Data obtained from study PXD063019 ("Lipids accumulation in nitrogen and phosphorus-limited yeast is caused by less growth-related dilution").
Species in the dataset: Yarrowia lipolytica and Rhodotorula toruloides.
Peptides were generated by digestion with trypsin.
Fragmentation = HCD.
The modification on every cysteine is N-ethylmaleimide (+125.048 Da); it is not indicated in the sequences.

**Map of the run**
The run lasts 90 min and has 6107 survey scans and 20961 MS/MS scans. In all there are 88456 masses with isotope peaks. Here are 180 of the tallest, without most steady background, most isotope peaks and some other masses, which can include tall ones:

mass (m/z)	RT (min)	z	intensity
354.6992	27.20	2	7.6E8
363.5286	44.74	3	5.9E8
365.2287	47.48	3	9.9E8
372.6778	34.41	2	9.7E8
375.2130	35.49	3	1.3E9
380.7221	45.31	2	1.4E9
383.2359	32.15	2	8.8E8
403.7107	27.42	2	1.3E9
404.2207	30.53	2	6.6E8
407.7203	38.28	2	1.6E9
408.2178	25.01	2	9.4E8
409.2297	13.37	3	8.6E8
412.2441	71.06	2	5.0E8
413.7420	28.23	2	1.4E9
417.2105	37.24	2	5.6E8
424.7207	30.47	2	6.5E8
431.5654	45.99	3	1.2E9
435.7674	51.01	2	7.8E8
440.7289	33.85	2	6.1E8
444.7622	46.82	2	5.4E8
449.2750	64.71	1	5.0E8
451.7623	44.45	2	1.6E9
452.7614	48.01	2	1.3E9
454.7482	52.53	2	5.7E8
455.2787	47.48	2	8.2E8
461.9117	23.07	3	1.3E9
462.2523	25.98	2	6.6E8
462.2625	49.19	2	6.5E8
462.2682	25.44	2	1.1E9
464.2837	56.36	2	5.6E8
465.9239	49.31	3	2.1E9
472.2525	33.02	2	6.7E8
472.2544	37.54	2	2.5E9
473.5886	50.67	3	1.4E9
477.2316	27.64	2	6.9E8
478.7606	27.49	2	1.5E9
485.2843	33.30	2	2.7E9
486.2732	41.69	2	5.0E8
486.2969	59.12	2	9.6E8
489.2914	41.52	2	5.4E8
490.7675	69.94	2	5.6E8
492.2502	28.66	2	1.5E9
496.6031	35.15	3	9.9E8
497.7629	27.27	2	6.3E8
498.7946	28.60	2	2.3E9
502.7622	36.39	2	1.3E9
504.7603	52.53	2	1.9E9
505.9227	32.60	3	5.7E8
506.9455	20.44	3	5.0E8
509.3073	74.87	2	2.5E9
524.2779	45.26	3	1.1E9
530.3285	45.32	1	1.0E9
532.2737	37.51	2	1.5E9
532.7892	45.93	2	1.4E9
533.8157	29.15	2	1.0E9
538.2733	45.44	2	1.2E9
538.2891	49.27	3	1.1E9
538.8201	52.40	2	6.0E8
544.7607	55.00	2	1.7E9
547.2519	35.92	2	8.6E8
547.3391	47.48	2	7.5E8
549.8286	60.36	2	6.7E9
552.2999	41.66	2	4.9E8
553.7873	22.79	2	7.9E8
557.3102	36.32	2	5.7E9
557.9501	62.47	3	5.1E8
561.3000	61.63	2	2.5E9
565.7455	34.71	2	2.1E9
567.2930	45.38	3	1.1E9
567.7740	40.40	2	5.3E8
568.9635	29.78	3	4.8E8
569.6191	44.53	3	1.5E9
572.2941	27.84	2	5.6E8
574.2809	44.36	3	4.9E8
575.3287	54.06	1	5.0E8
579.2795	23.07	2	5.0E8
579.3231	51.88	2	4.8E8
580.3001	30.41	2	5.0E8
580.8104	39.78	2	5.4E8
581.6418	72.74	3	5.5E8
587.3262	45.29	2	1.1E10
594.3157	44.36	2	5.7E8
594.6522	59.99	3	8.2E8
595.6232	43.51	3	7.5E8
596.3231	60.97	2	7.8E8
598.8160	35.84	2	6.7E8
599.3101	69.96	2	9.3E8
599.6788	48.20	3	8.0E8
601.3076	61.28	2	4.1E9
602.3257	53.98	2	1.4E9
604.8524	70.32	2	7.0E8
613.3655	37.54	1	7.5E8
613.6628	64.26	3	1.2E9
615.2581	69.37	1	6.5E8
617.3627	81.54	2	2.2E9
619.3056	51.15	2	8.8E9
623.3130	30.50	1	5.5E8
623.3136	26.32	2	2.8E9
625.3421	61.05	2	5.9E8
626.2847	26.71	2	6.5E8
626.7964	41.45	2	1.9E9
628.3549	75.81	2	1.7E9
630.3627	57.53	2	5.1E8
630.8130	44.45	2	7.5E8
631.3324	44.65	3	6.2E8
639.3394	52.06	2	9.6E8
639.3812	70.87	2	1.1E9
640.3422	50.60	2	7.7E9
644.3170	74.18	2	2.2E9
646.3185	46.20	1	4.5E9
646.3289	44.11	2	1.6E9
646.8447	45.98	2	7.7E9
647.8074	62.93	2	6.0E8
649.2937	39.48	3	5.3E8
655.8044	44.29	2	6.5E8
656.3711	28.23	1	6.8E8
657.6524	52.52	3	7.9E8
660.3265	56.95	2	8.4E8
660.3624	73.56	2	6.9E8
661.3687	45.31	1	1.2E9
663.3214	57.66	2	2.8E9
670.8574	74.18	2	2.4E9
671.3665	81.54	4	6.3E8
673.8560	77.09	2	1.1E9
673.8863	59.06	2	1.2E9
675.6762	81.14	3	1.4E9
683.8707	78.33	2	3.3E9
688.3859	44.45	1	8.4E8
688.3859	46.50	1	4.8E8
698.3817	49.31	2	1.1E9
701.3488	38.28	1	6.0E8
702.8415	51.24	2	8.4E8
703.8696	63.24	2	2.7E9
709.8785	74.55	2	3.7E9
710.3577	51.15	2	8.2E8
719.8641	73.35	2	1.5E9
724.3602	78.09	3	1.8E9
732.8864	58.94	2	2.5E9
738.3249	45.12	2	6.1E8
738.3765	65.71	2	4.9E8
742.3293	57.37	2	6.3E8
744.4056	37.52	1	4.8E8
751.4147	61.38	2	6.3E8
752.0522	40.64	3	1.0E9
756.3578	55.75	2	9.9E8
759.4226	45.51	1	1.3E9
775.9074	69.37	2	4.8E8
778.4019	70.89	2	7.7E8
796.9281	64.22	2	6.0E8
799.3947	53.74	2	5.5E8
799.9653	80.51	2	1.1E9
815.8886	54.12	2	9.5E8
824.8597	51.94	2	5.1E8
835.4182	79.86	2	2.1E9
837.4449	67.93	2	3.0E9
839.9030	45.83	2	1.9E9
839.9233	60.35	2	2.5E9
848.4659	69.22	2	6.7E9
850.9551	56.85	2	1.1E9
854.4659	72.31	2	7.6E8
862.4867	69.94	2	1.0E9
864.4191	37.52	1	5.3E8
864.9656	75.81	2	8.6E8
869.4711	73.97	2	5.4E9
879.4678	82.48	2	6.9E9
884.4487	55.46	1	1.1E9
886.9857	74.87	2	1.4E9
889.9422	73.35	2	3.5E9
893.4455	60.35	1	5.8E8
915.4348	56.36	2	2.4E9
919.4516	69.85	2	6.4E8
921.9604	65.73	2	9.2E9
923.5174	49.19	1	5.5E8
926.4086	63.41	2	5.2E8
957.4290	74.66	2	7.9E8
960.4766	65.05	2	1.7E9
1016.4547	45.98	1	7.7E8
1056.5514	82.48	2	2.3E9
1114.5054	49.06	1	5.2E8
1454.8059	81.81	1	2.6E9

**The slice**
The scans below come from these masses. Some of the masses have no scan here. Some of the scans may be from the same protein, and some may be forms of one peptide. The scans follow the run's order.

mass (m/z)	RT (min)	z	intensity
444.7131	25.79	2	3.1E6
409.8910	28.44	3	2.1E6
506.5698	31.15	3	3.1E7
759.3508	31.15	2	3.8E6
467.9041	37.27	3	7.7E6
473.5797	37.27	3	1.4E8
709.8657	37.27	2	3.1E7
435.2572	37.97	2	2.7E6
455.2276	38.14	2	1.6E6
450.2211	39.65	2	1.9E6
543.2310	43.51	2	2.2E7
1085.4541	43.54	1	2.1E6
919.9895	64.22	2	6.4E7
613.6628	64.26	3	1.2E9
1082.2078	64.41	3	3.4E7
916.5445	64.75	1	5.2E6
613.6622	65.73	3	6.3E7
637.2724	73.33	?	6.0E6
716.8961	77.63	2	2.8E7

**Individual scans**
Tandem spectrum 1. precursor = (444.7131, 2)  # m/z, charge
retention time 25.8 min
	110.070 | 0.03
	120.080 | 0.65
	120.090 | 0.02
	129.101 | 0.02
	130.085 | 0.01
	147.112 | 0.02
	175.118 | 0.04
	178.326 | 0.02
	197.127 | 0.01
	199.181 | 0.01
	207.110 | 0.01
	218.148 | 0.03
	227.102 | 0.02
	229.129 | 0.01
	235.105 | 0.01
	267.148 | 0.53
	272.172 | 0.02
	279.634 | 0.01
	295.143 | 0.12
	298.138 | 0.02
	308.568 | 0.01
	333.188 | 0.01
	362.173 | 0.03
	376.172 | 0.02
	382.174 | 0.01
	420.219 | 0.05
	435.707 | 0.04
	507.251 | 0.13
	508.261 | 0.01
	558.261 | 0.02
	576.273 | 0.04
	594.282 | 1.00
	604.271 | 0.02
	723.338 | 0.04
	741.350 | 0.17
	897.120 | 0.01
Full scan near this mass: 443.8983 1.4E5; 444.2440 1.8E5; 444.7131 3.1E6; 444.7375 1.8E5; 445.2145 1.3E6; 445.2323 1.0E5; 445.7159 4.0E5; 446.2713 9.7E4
Likeliest peptide: FFSSSSAR
Reliability: almost certain
Lower-ranked matches: none close
From: Nucleolar complex-associated protein 3 (Rt10032_c06g2697, A0A511KE73)
Labelled peaks: 175.118 y1 +R, 333.188 y3 +SA, 420.219 y4 +S, 507.251 y5 +S, 594.282 y6 +S, 741.350 y7 +F, 295.143 b2 +FF, 382.174 b3 +S, 229.129 y2-17, 576.273 y6-18, 723.338 y7-18, 362.173 y7-18^2, 267.148 a2, 435.707 precursor-18^2, 207.110 int FS-28, 235.105 int FS, 120.080 imm(F)

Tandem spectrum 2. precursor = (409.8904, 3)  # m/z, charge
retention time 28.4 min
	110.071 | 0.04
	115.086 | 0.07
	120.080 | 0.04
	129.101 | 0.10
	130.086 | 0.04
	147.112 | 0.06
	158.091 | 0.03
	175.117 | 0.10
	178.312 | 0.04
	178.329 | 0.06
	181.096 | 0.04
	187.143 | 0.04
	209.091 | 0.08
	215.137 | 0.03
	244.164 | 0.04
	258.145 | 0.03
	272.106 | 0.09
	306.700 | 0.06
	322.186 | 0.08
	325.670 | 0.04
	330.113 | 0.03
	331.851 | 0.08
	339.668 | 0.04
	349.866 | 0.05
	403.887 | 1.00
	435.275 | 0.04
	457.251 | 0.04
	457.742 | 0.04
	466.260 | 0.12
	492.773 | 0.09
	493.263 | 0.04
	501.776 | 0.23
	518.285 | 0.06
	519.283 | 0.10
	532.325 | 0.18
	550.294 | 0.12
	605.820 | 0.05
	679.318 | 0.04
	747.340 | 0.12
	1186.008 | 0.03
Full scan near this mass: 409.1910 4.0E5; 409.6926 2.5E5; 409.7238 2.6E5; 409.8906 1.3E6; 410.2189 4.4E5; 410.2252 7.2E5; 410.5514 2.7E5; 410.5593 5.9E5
Likeliest peptide: QPANREPIFR
Reliability: almost certain
Lower-ranked matches: none close
From: BY PROTMAP: gi|647396024|emb|CDR38046.1| RHTO0S03e02322g1_1 [Rhodosporidium toruloides] (FGENESH: predicted gene_8.126, A0A0K3CIV1)
Labelled peaks: 175.117 y1 +R, 322.186 y2 +F, 435.275 y3 +I, 532.325 y4 +P, 466.260 y7^2 +NRE, 501.776 y8^2 +A, 550.294 y9^2 +P, 158.091 y1-17, 457.251 y7-18^2, 457.742 y7-17^2, 492.773 y8-18^2, 493.263 y8-17^2, 209.091 b2-17, 679.318 b6-17, 339.668 b6-18^2, 403.887 precursor-18^3, 120.080 imm(F)

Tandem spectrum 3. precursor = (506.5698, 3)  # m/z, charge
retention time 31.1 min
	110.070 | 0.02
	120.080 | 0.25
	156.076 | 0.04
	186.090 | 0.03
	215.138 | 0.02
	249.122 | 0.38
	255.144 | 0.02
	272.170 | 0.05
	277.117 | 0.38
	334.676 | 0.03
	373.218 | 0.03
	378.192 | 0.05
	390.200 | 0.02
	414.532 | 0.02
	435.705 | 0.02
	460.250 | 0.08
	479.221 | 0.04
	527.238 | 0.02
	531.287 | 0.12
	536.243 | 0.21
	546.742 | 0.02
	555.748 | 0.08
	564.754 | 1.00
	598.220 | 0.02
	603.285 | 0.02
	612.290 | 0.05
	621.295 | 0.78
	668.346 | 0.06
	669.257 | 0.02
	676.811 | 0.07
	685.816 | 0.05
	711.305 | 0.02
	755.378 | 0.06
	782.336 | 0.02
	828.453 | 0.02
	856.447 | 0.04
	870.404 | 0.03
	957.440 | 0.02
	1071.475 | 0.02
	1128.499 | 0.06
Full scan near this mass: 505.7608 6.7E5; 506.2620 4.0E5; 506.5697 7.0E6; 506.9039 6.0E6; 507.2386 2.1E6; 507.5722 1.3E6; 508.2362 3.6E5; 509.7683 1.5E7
Likeliest peptide: FEIGGGSDSHASTPR
Reliability: almost certain
Lower-ranked matches: none close
From: non-specific serine/threonine protein kinase (FGENESH: predicted gene_9.86, A0A0K3CGR2)
Labelled peaks: 272.170 y2 +PR, 373.218 y3 +T, 460.250 y4 +S, 531.287 y5 +A, 668.346 y6 +H, 334.676 y6^2, 755.378 y7 +S, 378.192 y7^2, 870.404 y8 +D, 435.705 y8^2, 957.440 y9 +S, 479.221 y9^2, 1071.475 y11 +GG, 536.243 y11^2, 1128.499 y12 +G, 564.754 y12^2, 621.295 y13^2 +I, 414.532 y13^3, 685.816 y14^2 +E, 277.117 b2 +FE, 390.200 b3 +I, 255.144 y2-17, 527.238 y11-18^2, 555.748 y12-18^2, 612.290 y13-18^2, 676.811 y14-18^2, 249.122 a2, 110.070 imm(H), 120.080 imm(F)

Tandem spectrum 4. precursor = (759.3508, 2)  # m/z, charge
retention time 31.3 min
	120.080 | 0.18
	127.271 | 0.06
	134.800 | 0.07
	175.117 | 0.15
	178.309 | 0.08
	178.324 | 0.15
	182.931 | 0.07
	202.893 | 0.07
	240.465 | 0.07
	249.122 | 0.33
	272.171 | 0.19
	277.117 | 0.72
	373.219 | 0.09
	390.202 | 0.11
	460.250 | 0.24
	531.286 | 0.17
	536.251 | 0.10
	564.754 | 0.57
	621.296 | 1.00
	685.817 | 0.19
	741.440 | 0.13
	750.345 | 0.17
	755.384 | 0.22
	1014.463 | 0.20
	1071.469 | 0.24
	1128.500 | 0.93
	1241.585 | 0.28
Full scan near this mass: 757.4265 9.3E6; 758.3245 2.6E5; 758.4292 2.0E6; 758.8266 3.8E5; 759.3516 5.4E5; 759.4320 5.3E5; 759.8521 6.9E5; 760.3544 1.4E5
Same neutral mass as scan 3, in a different charge state and at about the same time. Shared peaks include scan 3's y4, y5, y7, y11, y12, y12^2, y13^2 and y14^2.
Likeliest peptide: FEIGGGSDSHASTPR
Reliability: almost certain
Lower-ranked matches: none close
From: non-specific serine/threonine protein kinase (FGENESH: predicted gene_9.86, A0A0K3CGR2)
Labelled peaks: 175.117 y1 +R, 272.171 y2 +P, 373.219 y3 +T, 460.250 y4 +S, 531.286 y5 +A, 755.384 y7 +SH, 1014.463 y10 +GSD, 1071.469 y11 +G, 1128.500 y12 +G, 564.754 y12^2, 1241.585 y13 +I, 621.296 y13^2, 685.817 y14^2 +E, 277.117 b2 +FE, 390.202 b3 +I, 249.122 a2, 750.345 precursor-18^2, 120.080 imm(F)

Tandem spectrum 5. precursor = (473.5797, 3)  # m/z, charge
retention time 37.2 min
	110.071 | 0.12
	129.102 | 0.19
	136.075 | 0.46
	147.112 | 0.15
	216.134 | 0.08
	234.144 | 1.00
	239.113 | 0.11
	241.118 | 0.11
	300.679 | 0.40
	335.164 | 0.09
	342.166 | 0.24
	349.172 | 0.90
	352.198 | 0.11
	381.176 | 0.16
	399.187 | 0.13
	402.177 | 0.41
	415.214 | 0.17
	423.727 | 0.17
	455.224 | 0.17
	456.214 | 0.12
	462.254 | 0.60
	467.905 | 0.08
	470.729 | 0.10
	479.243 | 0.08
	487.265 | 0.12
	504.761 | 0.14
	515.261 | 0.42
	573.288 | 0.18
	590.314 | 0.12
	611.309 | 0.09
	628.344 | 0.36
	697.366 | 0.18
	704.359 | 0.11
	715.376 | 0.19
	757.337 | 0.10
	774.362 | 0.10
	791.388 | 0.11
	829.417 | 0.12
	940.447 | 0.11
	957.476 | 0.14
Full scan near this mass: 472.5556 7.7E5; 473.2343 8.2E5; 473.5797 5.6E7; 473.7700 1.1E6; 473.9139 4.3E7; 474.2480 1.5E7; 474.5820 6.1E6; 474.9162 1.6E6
Likeliest peptide: YTHLLSNQLDSK
Reliability: almost certain
Lower-ranked matches: none close
From: 40S ribosomal protein s18 (FGENESH: predicted gene_2.380, A0A061AEQ7)
Labelled peaks: 147.112 y1 +K, 234.144 y2 +S, 349.172 y3 +D, 462.254 y4 +L, 590.314 y5 +Q, 704.359 y6 +N, 791.388 y7 +S, 402.177 b3 +YTH, 515.261 b4 +L, 628.344 b5 +L, 715.376 b6 +S, 829.417 b7 +N, 415.214 b7^2, 957.476 b8 +Q, 479.243 b8^2, 129.102 y1-18, 216.134 y2-18, 573.288 y5-17, 774.362 y7-17, 697.366 b6-18, 940.447 b8-17, 470.729 b8-17^2, 487.265 a4, 467.905 precursor-17^3, 239.113 int TH, 352.198 int THL, 110.071 imm(H), 136.075 imm(Y)

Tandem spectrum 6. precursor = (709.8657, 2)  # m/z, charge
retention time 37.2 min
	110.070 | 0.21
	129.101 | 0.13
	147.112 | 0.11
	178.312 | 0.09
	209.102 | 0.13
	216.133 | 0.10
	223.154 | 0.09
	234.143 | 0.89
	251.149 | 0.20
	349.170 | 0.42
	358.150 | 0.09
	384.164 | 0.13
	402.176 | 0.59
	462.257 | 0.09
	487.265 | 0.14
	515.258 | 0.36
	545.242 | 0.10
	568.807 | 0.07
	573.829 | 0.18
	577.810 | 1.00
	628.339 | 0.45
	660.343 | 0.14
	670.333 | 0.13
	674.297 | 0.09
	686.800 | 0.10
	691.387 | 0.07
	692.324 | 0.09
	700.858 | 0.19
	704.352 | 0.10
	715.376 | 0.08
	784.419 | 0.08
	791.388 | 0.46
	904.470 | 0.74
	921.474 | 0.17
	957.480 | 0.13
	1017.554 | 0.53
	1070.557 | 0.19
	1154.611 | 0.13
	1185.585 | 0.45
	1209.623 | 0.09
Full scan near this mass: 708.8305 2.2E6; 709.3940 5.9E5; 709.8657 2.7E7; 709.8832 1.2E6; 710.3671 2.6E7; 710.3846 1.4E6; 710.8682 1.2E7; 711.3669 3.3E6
The same neutral mass as scan 5, in a different charge state and at about the same time. Shared peaks include that scan's b6, b8, y1, y2, y3, y4, y6 and y7.
Likeliest peptide: YTHLLSNQLDSK
Reliability: almost certain
Lower-ranked matches: none close
From: 40S ribosomal protein s18 (FGENESH: predicted gene_2.380, A0A061AEQ7)
Labelled peaks: 147.112 y1 +K, 234.143 y2 +S, 349.170 y3 +D, 462.257 y4 +L, 704.352 y6 +NQ, 791.388 y7 +S, 904.470 y8 +L, 1017.554 y9 +L, 1154.611 y10 +H, 577.810 y10^2, 402.176 b3 +YTH, 515.258 b4 +L, 628.339 b5 +L, 715.376 b6 +S, 957.480 b8 +NQ, 1070.557 b9 +L, 1185.585 b10 +D, 129.101 y1-18, 216.133 y2-18, 568.807 y10-18^2, 384.164 b3-18, 487.265 a4, 700.858 precursor-18^2, 223.154 int HL-28, 251.149 int HL, 110.070 imm(H)

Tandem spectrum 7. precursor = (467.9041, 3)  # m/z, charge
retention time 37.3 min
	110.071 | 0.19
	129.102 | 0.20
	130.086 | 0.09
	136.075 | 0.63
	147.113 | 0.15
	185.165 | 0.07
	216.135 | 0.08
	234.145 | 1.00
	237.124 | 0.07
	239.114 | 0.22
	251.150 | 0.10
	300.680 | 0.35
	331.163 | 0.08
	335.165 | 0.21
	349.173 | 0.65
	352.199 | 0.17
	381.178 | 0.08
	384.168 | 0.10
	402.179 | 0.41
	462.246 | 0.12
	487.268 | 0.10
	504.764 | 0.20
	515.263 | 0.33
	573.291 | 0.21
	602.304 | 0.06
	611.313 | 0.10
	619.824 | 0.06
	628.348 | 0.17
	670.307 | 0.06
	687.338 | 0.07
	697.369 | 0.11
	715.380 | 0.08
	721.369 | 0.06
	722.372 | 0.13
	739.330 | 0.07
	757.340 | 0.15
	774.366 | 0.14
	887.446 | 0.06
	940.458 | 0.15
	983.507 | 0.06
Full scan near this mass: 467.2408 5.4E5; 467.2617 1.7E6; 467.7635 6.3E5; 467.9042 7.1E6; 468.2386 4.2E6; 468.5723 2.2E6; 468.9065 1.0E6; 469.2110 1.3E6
Likeliest peptide: YTHLLSN(-17.03)QLDSK
Reliability: about even
Lower-ranked matches: YTHLLSNQ(-17.03)LDSK [less likely]
Same sequence; the site is what is uncertain.
From: 40S ribosomal protein s18 (FGENESH: predicted gene_2.380, A0A061AEQ7), if the peptide is right
Labelled peaks (first sequence): 147.113 y1 +K, 234.145 y2 +S, 349.173 y3 +D, 687.338 y6 +N(-17.03)QL, 774.366 y7 +S, 887.446 y8 +L, 619.824 y11^2 +THL, 402.179 b3 +YTH, 515.263 b4 +L, 628.348 b5 +L, 715.380 b6 +S, 940.458 b8 +N(-17.03)Q, 129.102 y1-18, 130.086 y1-17, 216.135 y2-18, 331.163 y3-18, 573.291 y5-17, 670.307 y6-17, 335.165 y6-18^2, 757.340 y7-17, 983.507 y9-17, 611.313 y11-17^2, 384.168 b3-18, 697.369 b6-18, 237.124 a2, 487.268 a4, 239.114 int TH, 251.150 int HL, 352.199 int THL, 110.071 imm(H), 136.075 imm(Y)

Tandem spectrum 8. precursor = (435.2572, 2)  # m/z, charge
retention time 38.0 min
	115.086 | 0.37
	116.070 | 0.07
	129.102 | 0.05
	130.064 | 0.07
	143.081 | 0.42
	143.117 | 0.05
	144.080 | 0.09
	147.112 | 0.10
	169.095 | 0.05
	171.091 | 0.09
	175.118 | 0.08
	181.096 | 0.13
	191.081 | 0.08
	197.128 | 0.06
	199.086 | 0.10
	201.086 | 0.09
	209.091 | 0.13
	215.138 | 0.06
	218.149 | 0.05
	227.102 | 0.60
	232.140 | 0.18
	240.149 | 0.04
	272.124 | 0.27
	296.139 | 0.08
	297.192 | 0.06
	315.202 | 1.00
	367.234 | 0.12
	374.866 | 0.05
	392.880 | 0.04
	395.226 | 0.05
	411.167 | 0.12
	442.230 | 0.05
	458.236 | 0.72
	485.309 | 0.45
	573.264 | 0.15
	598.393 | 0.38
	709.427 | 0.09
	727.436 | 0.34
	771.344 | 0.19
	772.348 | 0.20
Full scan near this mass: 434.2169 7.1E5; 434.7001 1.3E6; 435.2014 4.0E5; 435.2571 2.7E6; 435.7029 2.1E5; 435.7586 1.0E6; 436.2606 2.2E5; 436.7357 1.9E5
Likeliest peptide: unidentified

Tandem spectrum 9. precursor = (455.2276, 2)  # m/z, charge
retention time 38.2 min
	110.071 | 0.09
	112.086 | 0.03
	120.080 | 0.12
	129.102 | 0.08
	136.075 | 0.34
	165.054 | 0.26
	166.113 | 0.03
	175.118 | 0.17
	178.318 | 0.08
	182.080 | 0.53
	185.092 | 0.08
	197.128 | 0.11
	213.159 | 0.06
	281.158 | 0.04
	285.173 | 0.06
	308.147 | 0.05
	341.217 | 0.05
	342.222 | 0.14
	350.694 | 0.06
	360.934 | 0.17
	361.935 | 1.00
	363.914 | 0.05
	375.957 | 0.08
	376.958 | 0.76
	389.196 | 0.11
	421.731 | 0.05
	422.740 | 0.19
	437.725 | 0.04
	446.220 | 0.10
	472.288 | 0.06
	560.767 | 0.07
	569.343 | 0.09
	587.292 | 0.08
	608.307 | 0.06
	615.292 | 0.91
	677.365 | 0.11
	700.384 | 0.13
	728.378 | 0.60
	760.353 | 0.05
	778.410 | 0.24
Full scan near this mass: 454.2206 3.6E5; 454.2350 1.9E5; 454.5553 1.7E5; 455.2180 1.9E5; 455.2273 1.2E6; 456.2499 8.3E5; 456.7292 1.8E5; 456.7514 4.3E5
Likeliest peptide: MTRPEIY
Reliability: almost certain
Lower-ranked matches: none close
From: non-specific serine/threonine protein kinase (FGENESH: predicted gene_9.86, A0A0K3CGR2)
Labelled peaks: 182.080 y1 +Y, 677.365 y5, 778.410 y6 +T, 389.196 b3 +MTR, 615.292 b5 +PE, 308.147 b5^2, 728.378 b6 +I, 700.384 a6, 446.220 precursor-18^2, 112.086 imm(R-17), 136.075 imm(Y)

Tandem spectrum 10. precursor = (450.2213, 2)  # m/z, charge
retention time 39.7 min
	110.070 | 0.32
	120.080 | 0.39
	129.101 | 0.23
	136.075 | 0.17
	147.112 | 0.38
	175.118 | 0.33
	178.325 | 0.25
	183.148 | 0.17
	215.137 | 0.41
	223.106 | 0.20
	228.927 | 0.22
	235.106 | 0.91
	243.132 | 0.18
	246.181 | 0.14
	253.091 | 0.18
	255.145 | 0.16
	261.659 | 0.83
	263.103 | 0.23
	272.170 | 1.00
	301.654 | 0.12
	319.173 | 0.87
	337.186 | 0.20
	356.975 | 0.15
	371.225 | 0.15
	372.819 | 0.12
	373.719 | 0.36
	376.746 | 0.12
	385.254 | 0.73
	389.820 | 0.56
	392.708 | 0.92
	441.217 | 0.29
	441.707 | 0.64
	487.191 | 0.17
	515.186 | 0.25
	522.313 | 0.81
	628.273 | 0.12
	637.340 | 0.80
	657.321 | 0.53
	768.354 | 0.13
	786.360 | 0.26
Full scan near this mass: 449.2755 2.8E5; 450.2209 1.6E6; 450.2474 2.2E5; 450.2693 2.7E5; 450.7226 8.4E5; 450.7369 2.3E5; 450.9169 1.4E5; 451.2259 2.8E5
Likeliest peptide: N(+0.98)FDHLPR
Reliability: almost certain
Lower-ranked matches: none close
From: RHTO0S03e04060g1_1 (RHTO0S_03e04060g, A0A061ALV1)
Labelled peaks: 175.118 y1 +R, 272.170 y2 +P, 385.254 y3 +L, 522.313 y4 +H, 261.659 y4^2, 637.340 y5 +D, 319.173 y5^2, 392.708 y6^2 +F, 263.103 b2 +N(+0.98)F, 515.186 b4 +DH, 628.273 b5 +L, 255.145 y2-17, 235.106 a2, 487.191 a4, 441.217 precursor-18^2, 441.707 precursor-17^2, 253.091 int DH, 110.070 imm(H), 120.080 imm(F)

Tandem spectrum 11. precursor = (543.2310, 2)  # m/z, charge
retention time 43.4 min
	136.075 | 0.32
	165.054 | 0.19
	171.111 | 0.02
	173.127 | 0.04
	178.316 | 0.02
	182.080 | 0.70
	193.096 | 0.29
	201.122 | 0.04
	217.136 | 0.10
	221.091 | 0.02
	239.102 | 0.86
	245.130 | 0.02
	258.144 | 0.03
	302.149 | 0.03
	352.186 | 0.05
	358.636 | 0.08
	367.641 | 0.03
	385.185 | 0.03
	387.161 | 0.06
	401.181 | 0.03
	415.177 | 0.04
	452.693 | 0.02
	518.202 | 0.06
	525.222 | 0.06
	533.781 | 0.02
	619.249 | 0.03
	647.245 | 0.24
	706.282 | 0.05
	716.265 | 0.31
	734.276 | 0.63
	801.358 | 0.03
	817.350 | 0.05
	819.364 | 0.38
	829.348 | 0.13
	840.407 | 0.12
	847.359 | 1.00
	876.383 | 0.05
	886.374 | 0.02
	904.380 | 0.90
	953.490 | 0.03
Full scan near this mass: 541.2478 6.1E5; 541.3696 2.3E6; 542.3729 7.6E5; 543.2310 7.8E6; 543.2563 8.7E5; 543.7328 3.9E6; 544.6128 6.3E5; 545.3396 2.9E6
Likeliest peptide: RDDMESLGY
Reliability: almost certain
Lower-ranked matches: none close
From: non-specific serine/threonine protein kinase (RHTO0S_08e02432g, A0A061B0U4)
Labelled peaks: 182.080 y1 +Y, 239.102 y2 +G, 352.186 y3 +L, 387.161 b3 +RDD, 518.202 b4 +M, 647.245 b5 +E, 734.276 b6 +S, 367.641 b6^2, 847.359 b7 +L, 904.380 b8 +G, 452.693 b8^2, 221.091 y2-18, 716.265 b6-18, 358.636 b6-18^2, 829.348 b7-18, 415.177 b7-18^2, 886.374 b8-18, 619.249 a5, 706.282 a6, 819.364 a7, 876.383 a8, 171.111 int LG, 173.127 int SL-28, 201.122 int SL, 258.144 int SLG, 136.075 imm(Y)

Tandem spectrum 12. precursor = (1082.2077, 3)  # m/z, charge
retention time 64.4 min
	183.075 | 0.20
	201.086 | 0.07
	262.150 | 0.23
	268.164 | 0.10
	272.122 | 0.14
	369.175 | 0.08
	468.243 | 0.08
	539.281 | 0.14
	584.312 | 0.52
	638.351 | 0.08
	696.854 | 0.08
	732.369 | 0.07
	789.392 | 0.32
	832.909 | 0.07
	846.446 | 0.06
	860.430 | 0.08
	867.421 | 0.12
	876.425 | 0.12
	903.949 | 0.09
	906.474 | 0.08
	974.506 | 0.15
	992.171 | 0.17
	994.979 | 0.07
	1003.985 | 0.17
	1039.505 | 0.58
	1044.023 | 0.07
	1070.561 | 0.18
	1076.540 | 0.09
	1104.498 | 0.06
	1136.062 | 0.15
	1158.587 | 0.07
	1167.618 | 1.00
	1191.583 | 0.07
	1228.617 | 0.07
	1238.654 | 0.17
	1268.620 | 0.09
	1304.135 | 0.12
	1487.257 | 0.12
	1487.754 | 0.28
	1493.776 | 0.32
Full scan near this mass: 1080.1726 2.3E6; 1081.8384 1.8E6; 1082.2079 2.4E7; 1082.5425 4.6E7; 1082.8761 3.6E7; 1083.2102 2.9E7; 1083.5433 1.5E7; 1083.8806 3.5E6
Likeliest peptide: (+42.01)-SAAPVAVAHQPSPHANSSPSAAPPLAPAMLDSR
Reliability: almost certain
Lower-ranked matches: none close
From: non-specific serine/threonine protein kinase (FGENESH: predicted gene_9.86, A0A0K3CGR2)
Labelled peaks: 262.150 y2 +SR, 789.392 y7, 860.430 y8 +A, 1070.561 y10 +PL, 1167.618 y11 +P, 584.312 y11^2, 1238.654 y12 +A, 1493.776 y15 +PSA, 1044.023 y21^2, 1136.062 y23^2 +PS, 1268.620 y25^2 +HQ, 1304.135 y26^2 +A, 1487.257 y30^2, 201.086 b2 +(+42.01)-SA, 272.122 b3 +A, 369.175 b4 +P, 468.243 b5 +V, 539.281 b6 +A, 638.351 b7 +V, 846.446 b9 +AH, 974.506 b10 +Q, 1158.587 b12 +PS, 696.854 b14^2 +PH, 732.369 b15^2 +A, 832.909 b17^2 +NS, 876.425 b18^2 +S, 1003.985 b21^2 +PSA, 1039.505 b22^2 +A, 1228.617 b26^2, 1191.583 y24-17^2, 183.075 b2-18, 867.421 b18-18^2, 994.979 b21-18^2, 1076.540 precursor-17^3, 268.164 int APV, 1487.754 y30^2+i

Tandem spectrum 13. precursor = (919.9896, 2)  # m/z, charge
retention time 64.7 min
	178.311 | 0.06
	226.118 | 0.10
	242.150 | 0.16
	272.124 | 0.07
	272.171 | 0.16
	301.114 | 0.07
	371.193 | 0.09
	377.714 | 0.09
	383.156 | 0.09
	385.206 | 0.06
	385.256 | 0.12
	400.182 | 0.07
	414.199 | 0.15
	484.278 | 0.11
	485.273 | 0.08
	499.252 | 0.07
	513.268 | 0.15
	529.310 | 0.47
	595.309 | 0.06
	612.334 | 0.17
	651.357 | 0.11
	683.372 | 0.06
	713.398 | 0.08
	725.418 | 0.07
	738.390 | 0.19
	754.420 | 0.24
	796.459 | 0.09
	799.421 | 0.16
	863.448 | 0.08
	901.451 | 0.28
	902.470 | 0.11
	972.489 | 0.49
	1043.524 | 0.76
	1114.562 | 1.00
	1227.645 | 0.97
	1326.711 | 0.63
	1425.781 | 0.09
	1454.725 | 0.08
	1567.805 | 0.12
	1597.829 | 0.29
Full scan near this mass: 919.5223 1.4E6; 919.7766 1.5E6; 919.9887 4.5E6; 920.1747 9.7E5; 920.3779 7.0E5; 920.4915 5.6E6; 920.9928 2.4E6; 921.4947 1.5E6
Likeliest peptide: LQGDVVLAAAYSHELPR
Reliability: almost certain
Lower-ranked matches: none close
From: Large ribosomal subunit protein uL18 C-terminal eukaryotes domain-containing protein (AAT19DRAFT_13610, A0A2T0AC36)
Labelled peaks: 272.171 y2 +PR, 385.256 y3 +L, 651.357 y5 +HE, 738.390 y6 +S, 901.451 y7 +Y, 972.489 y8 +A, 1043.524 y9 +A, 1114.562 y10 +A, 1227.645 y11 +L, 1326.711 y12 +V, 1425.781 y13 +V, 713.398 y13^2, 1597.829 y15 +GD, 799.421 y15^2, 863.448 y16^2 +Q, 242.150 b2 +LQ, 414.199 b4 +GD, 513.268 b5 +V, 612.334 b6 +V, 725.418 b7 +L, 796.459 b8 +A, 1454.725 b14, 1567.805 b15 +L, 595.309 b6-17, 485.273 a5, 272.124 int GDV, 301.114 int QGD, 371.193 int GDVV, 400.182 int QGDV

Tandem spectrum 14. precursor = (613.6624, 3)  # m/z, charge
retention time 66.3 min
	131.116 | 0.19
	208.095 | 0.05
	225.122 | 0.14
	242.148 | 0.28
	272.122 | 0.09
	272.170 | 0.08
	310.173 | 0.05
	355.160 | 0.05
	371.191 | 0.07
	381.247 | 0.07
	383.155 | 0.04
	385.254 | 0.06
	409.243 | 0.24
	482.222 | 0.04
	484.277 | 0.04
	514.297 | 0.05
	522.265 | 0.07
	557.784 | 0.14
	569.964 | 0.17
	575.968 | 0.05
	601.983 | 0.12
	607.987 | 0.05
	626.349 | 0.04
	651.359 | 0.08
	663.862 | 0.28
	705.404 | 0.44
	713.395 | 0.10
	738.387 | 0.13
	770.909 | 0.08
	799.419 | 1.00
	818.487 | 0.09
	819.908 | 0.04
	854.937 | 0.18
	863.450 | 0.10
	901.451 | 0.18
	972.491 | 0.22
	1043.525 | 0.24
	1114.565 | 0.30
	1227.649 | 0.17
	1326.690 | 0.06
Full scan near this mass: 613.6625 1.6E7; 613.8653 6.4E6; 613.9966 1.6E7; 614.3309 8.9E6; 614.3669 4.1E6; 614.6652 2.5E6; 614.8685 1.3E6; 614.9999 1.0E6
The same neutral mass as scan 13, at another charge, but 2 min later. The peaks in common include scan 13's y7, y8, y9, y10, y11, y13^2, y15^2 and y16^2.
Likeliest peptide: LQGDVVLAAAYSHELPR
Reliability: almost certain
Lower-ranked matches: none close
From: Large ribosomal subunit protein uL18 C-terminal eukaryotes domain-containing protein (AAT19DRAFT_13610, A0A2T0AC36)
Labelled peaks: 272.170 y2 +PR, 385.254 y3 +L, 514.297 y4 +E, 651.359 y5 +H, 738.387 y6 +S, 901.451 y7 +Y, 972.491 y8 +A, 1043.525 y9 +A, 522.265 y9^2, 1114.565 y10 +A, 557.784 y10^2, 1227.649 y11 +L, 663.862 y12^2 +V, 713.395 y13^2 +V, 770.909 y14^2 +D, 799.419 y15^2 +G, 863.450 y16^2 +Q, 575.968 y16^3, 242.148 b2 +LQ, 854.937 y16-17^2, 225.122 b2-17, 607.987 precursor-17^3, 272.122 int GDV, 371.191 int GDVV

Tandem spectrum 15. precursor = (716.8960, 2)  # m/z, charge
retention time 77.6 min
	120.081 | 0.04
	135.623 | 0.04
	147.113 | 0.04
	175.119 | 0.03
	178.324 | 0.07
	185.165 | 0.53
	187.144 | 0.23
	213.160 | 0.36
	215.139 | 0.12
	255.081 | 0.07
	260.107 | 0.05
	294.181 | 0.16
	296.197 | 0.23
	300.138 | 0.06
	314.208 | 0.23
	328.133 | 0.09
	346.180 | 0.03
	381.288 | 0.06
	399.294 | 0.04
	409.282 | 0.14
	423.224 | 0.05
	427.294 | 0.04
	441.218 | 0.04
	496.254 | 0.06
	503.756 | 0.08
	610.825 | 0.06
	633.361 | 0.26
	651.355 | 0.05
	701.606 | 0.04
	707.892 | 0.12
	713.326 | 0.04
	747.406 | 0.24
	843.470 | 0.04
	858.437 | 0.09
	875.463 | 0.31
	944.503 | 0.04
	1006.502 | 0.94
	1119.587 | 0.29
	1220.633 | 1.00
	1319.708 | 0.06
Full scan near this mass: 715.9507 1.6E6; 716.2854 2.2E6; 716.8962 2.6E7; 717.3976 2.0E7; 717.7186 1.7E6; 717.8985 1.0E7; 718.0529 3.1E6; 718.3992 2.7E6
Likeliest peptide: IVTIMQNPLQ(+0.98)FK
Reliability: almost certain
Lower-ranked matches: none close
From: 40S ribosomal protein s18 (FGENESH: predicted gene_2.380, A0A061AEQ7)
Labelled peaks: 147.113 y1 +K, 294.181 y2 +F, 423.224 y3 +Q(+0.98), 633.361 y5 +PL, 747.406 y6 +N, 875.463 y7 +Q, 1006.502 y8 +M, 503.756 y8^2, 1119.587 y9 +I, 1220.633 y10 +T, 610.825 y10^2, 1319.708 y11 +V, 213.160 b2 +IV, 314.208 b3 +T, 427.294 b4 +I, 858.437 y7-17, 651.355 y11-18^2, 296.197 b3-18, 409.282 b4-18, 185.165 a2, 399.294 a4, 707.892 precursor-18^2, 187.144 int TI-28, 215.139 int TI, 260.107 int MQ, 346.180 int TIM, 120.081 imm(F)

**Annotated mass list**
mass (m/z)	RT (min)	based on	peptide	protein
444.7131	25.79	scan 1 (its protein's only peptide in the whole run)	FFSSSSAR	Nucleolar complex-associated protein 3 (A0A511KE73) (rests on one peptide)
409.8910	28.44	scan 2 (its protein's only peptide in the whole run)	QPANREPIFR	BY PROTMAP: gi|647396024|emb|CDR38046.1| RHTO0S03e02322g1_1 [Rhodosporidium toruloides] (A0A0K3CIV1) (rests on one peptide)
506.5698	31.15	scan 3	FEIGGGSDSHASTPR	non-specific serine/threonine protein kinase (A0A0K3CGR2)
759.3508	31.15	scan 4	FEIGGGSDSHASTPR	non-specific serine/threonine protein kinase (A0A0K3CGR2)
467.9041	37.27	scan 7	YTHLLSN(-17.03)QLDSK (only a guess)	40S ribosomal protein s18 (A0A061AEQ7), if the peptide is right
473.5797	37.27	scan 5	YTHLLSNQLDSK	40S ribosomal protein s18 (A0A061AEQ7)
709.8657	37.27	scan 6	YTHLLSNQLDSK	40S ribosomal protein s18 (A0A061AEQ7)
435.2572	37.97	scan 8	no label	-
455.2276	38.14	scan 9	MTRPEIY	non-specific serine/threonine protein kinase (A0A0K3CGR2)
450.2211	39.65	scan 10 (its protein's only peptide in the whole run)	N(+0.98)FDHLPR	RHTO0S03e04060g1_1 (A0A061ALV1) (rests on one peptide)
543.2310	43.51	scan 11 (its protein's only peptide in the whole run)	RDDMESLGY	non-specific serine/threonine protein kinase (A0A061B0U4) (rests on one peptide)
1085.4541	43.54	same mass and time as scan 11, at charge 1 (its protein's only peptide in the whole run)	RDDMESLGY	non-specific serine/threonine protein kinase (A0A061B0U4) (rests on one peptide)
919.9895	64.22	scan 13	LQGDVVLAAAYSHELPR	Large ribosomal subunit protein uL18 C-terminal eukaryotes domain-containing protein (A0A2T0AC36)
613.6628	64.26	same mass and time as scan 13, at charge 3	LQGDVVLAAAYSHELPR	Large ribosomal subunit protein uL18 C-terminal eukaryotes domain-containing protein (A0A2T0AC36)
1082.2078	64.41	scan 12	(+42.01)-SAAPVAVAHQPSPHANSSPSAAPPLAPAMLDSR	non-specific serine/threonine protein kinase (A0A0K3CGR2)
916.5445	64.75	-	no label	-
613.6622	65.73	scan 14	LQGDVVLAAAYSHELPR	Large ribosomal subunit protein uL18 C-terminal eukaryotes domain-containing protein (A0A2T0AC36)
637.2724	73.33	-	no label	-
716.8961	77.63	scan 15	IVTIMQNPLQ(+0.98)FK	40S ribosomal protein s18 (A0A061AEQ7)

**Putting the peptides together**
- Scans 3, 4, 9 and 12: 3 peptides of non-specific serine/threonine protein kinase (FGENESH: predicted gene_9.86, A0A0K3CGR2). These scans cover residues 2-34, 312-326 and 478-484 of its 893 residues.
- Scans 5, 6 and 15: 2 peptides of 40S ribosomal protein s18 (FGENESH: predicted gene_2.380, A0A061AEQ7). These scans cover residues 70-81 and 98-109 of its 155 residues. Scan 7 may belong here too.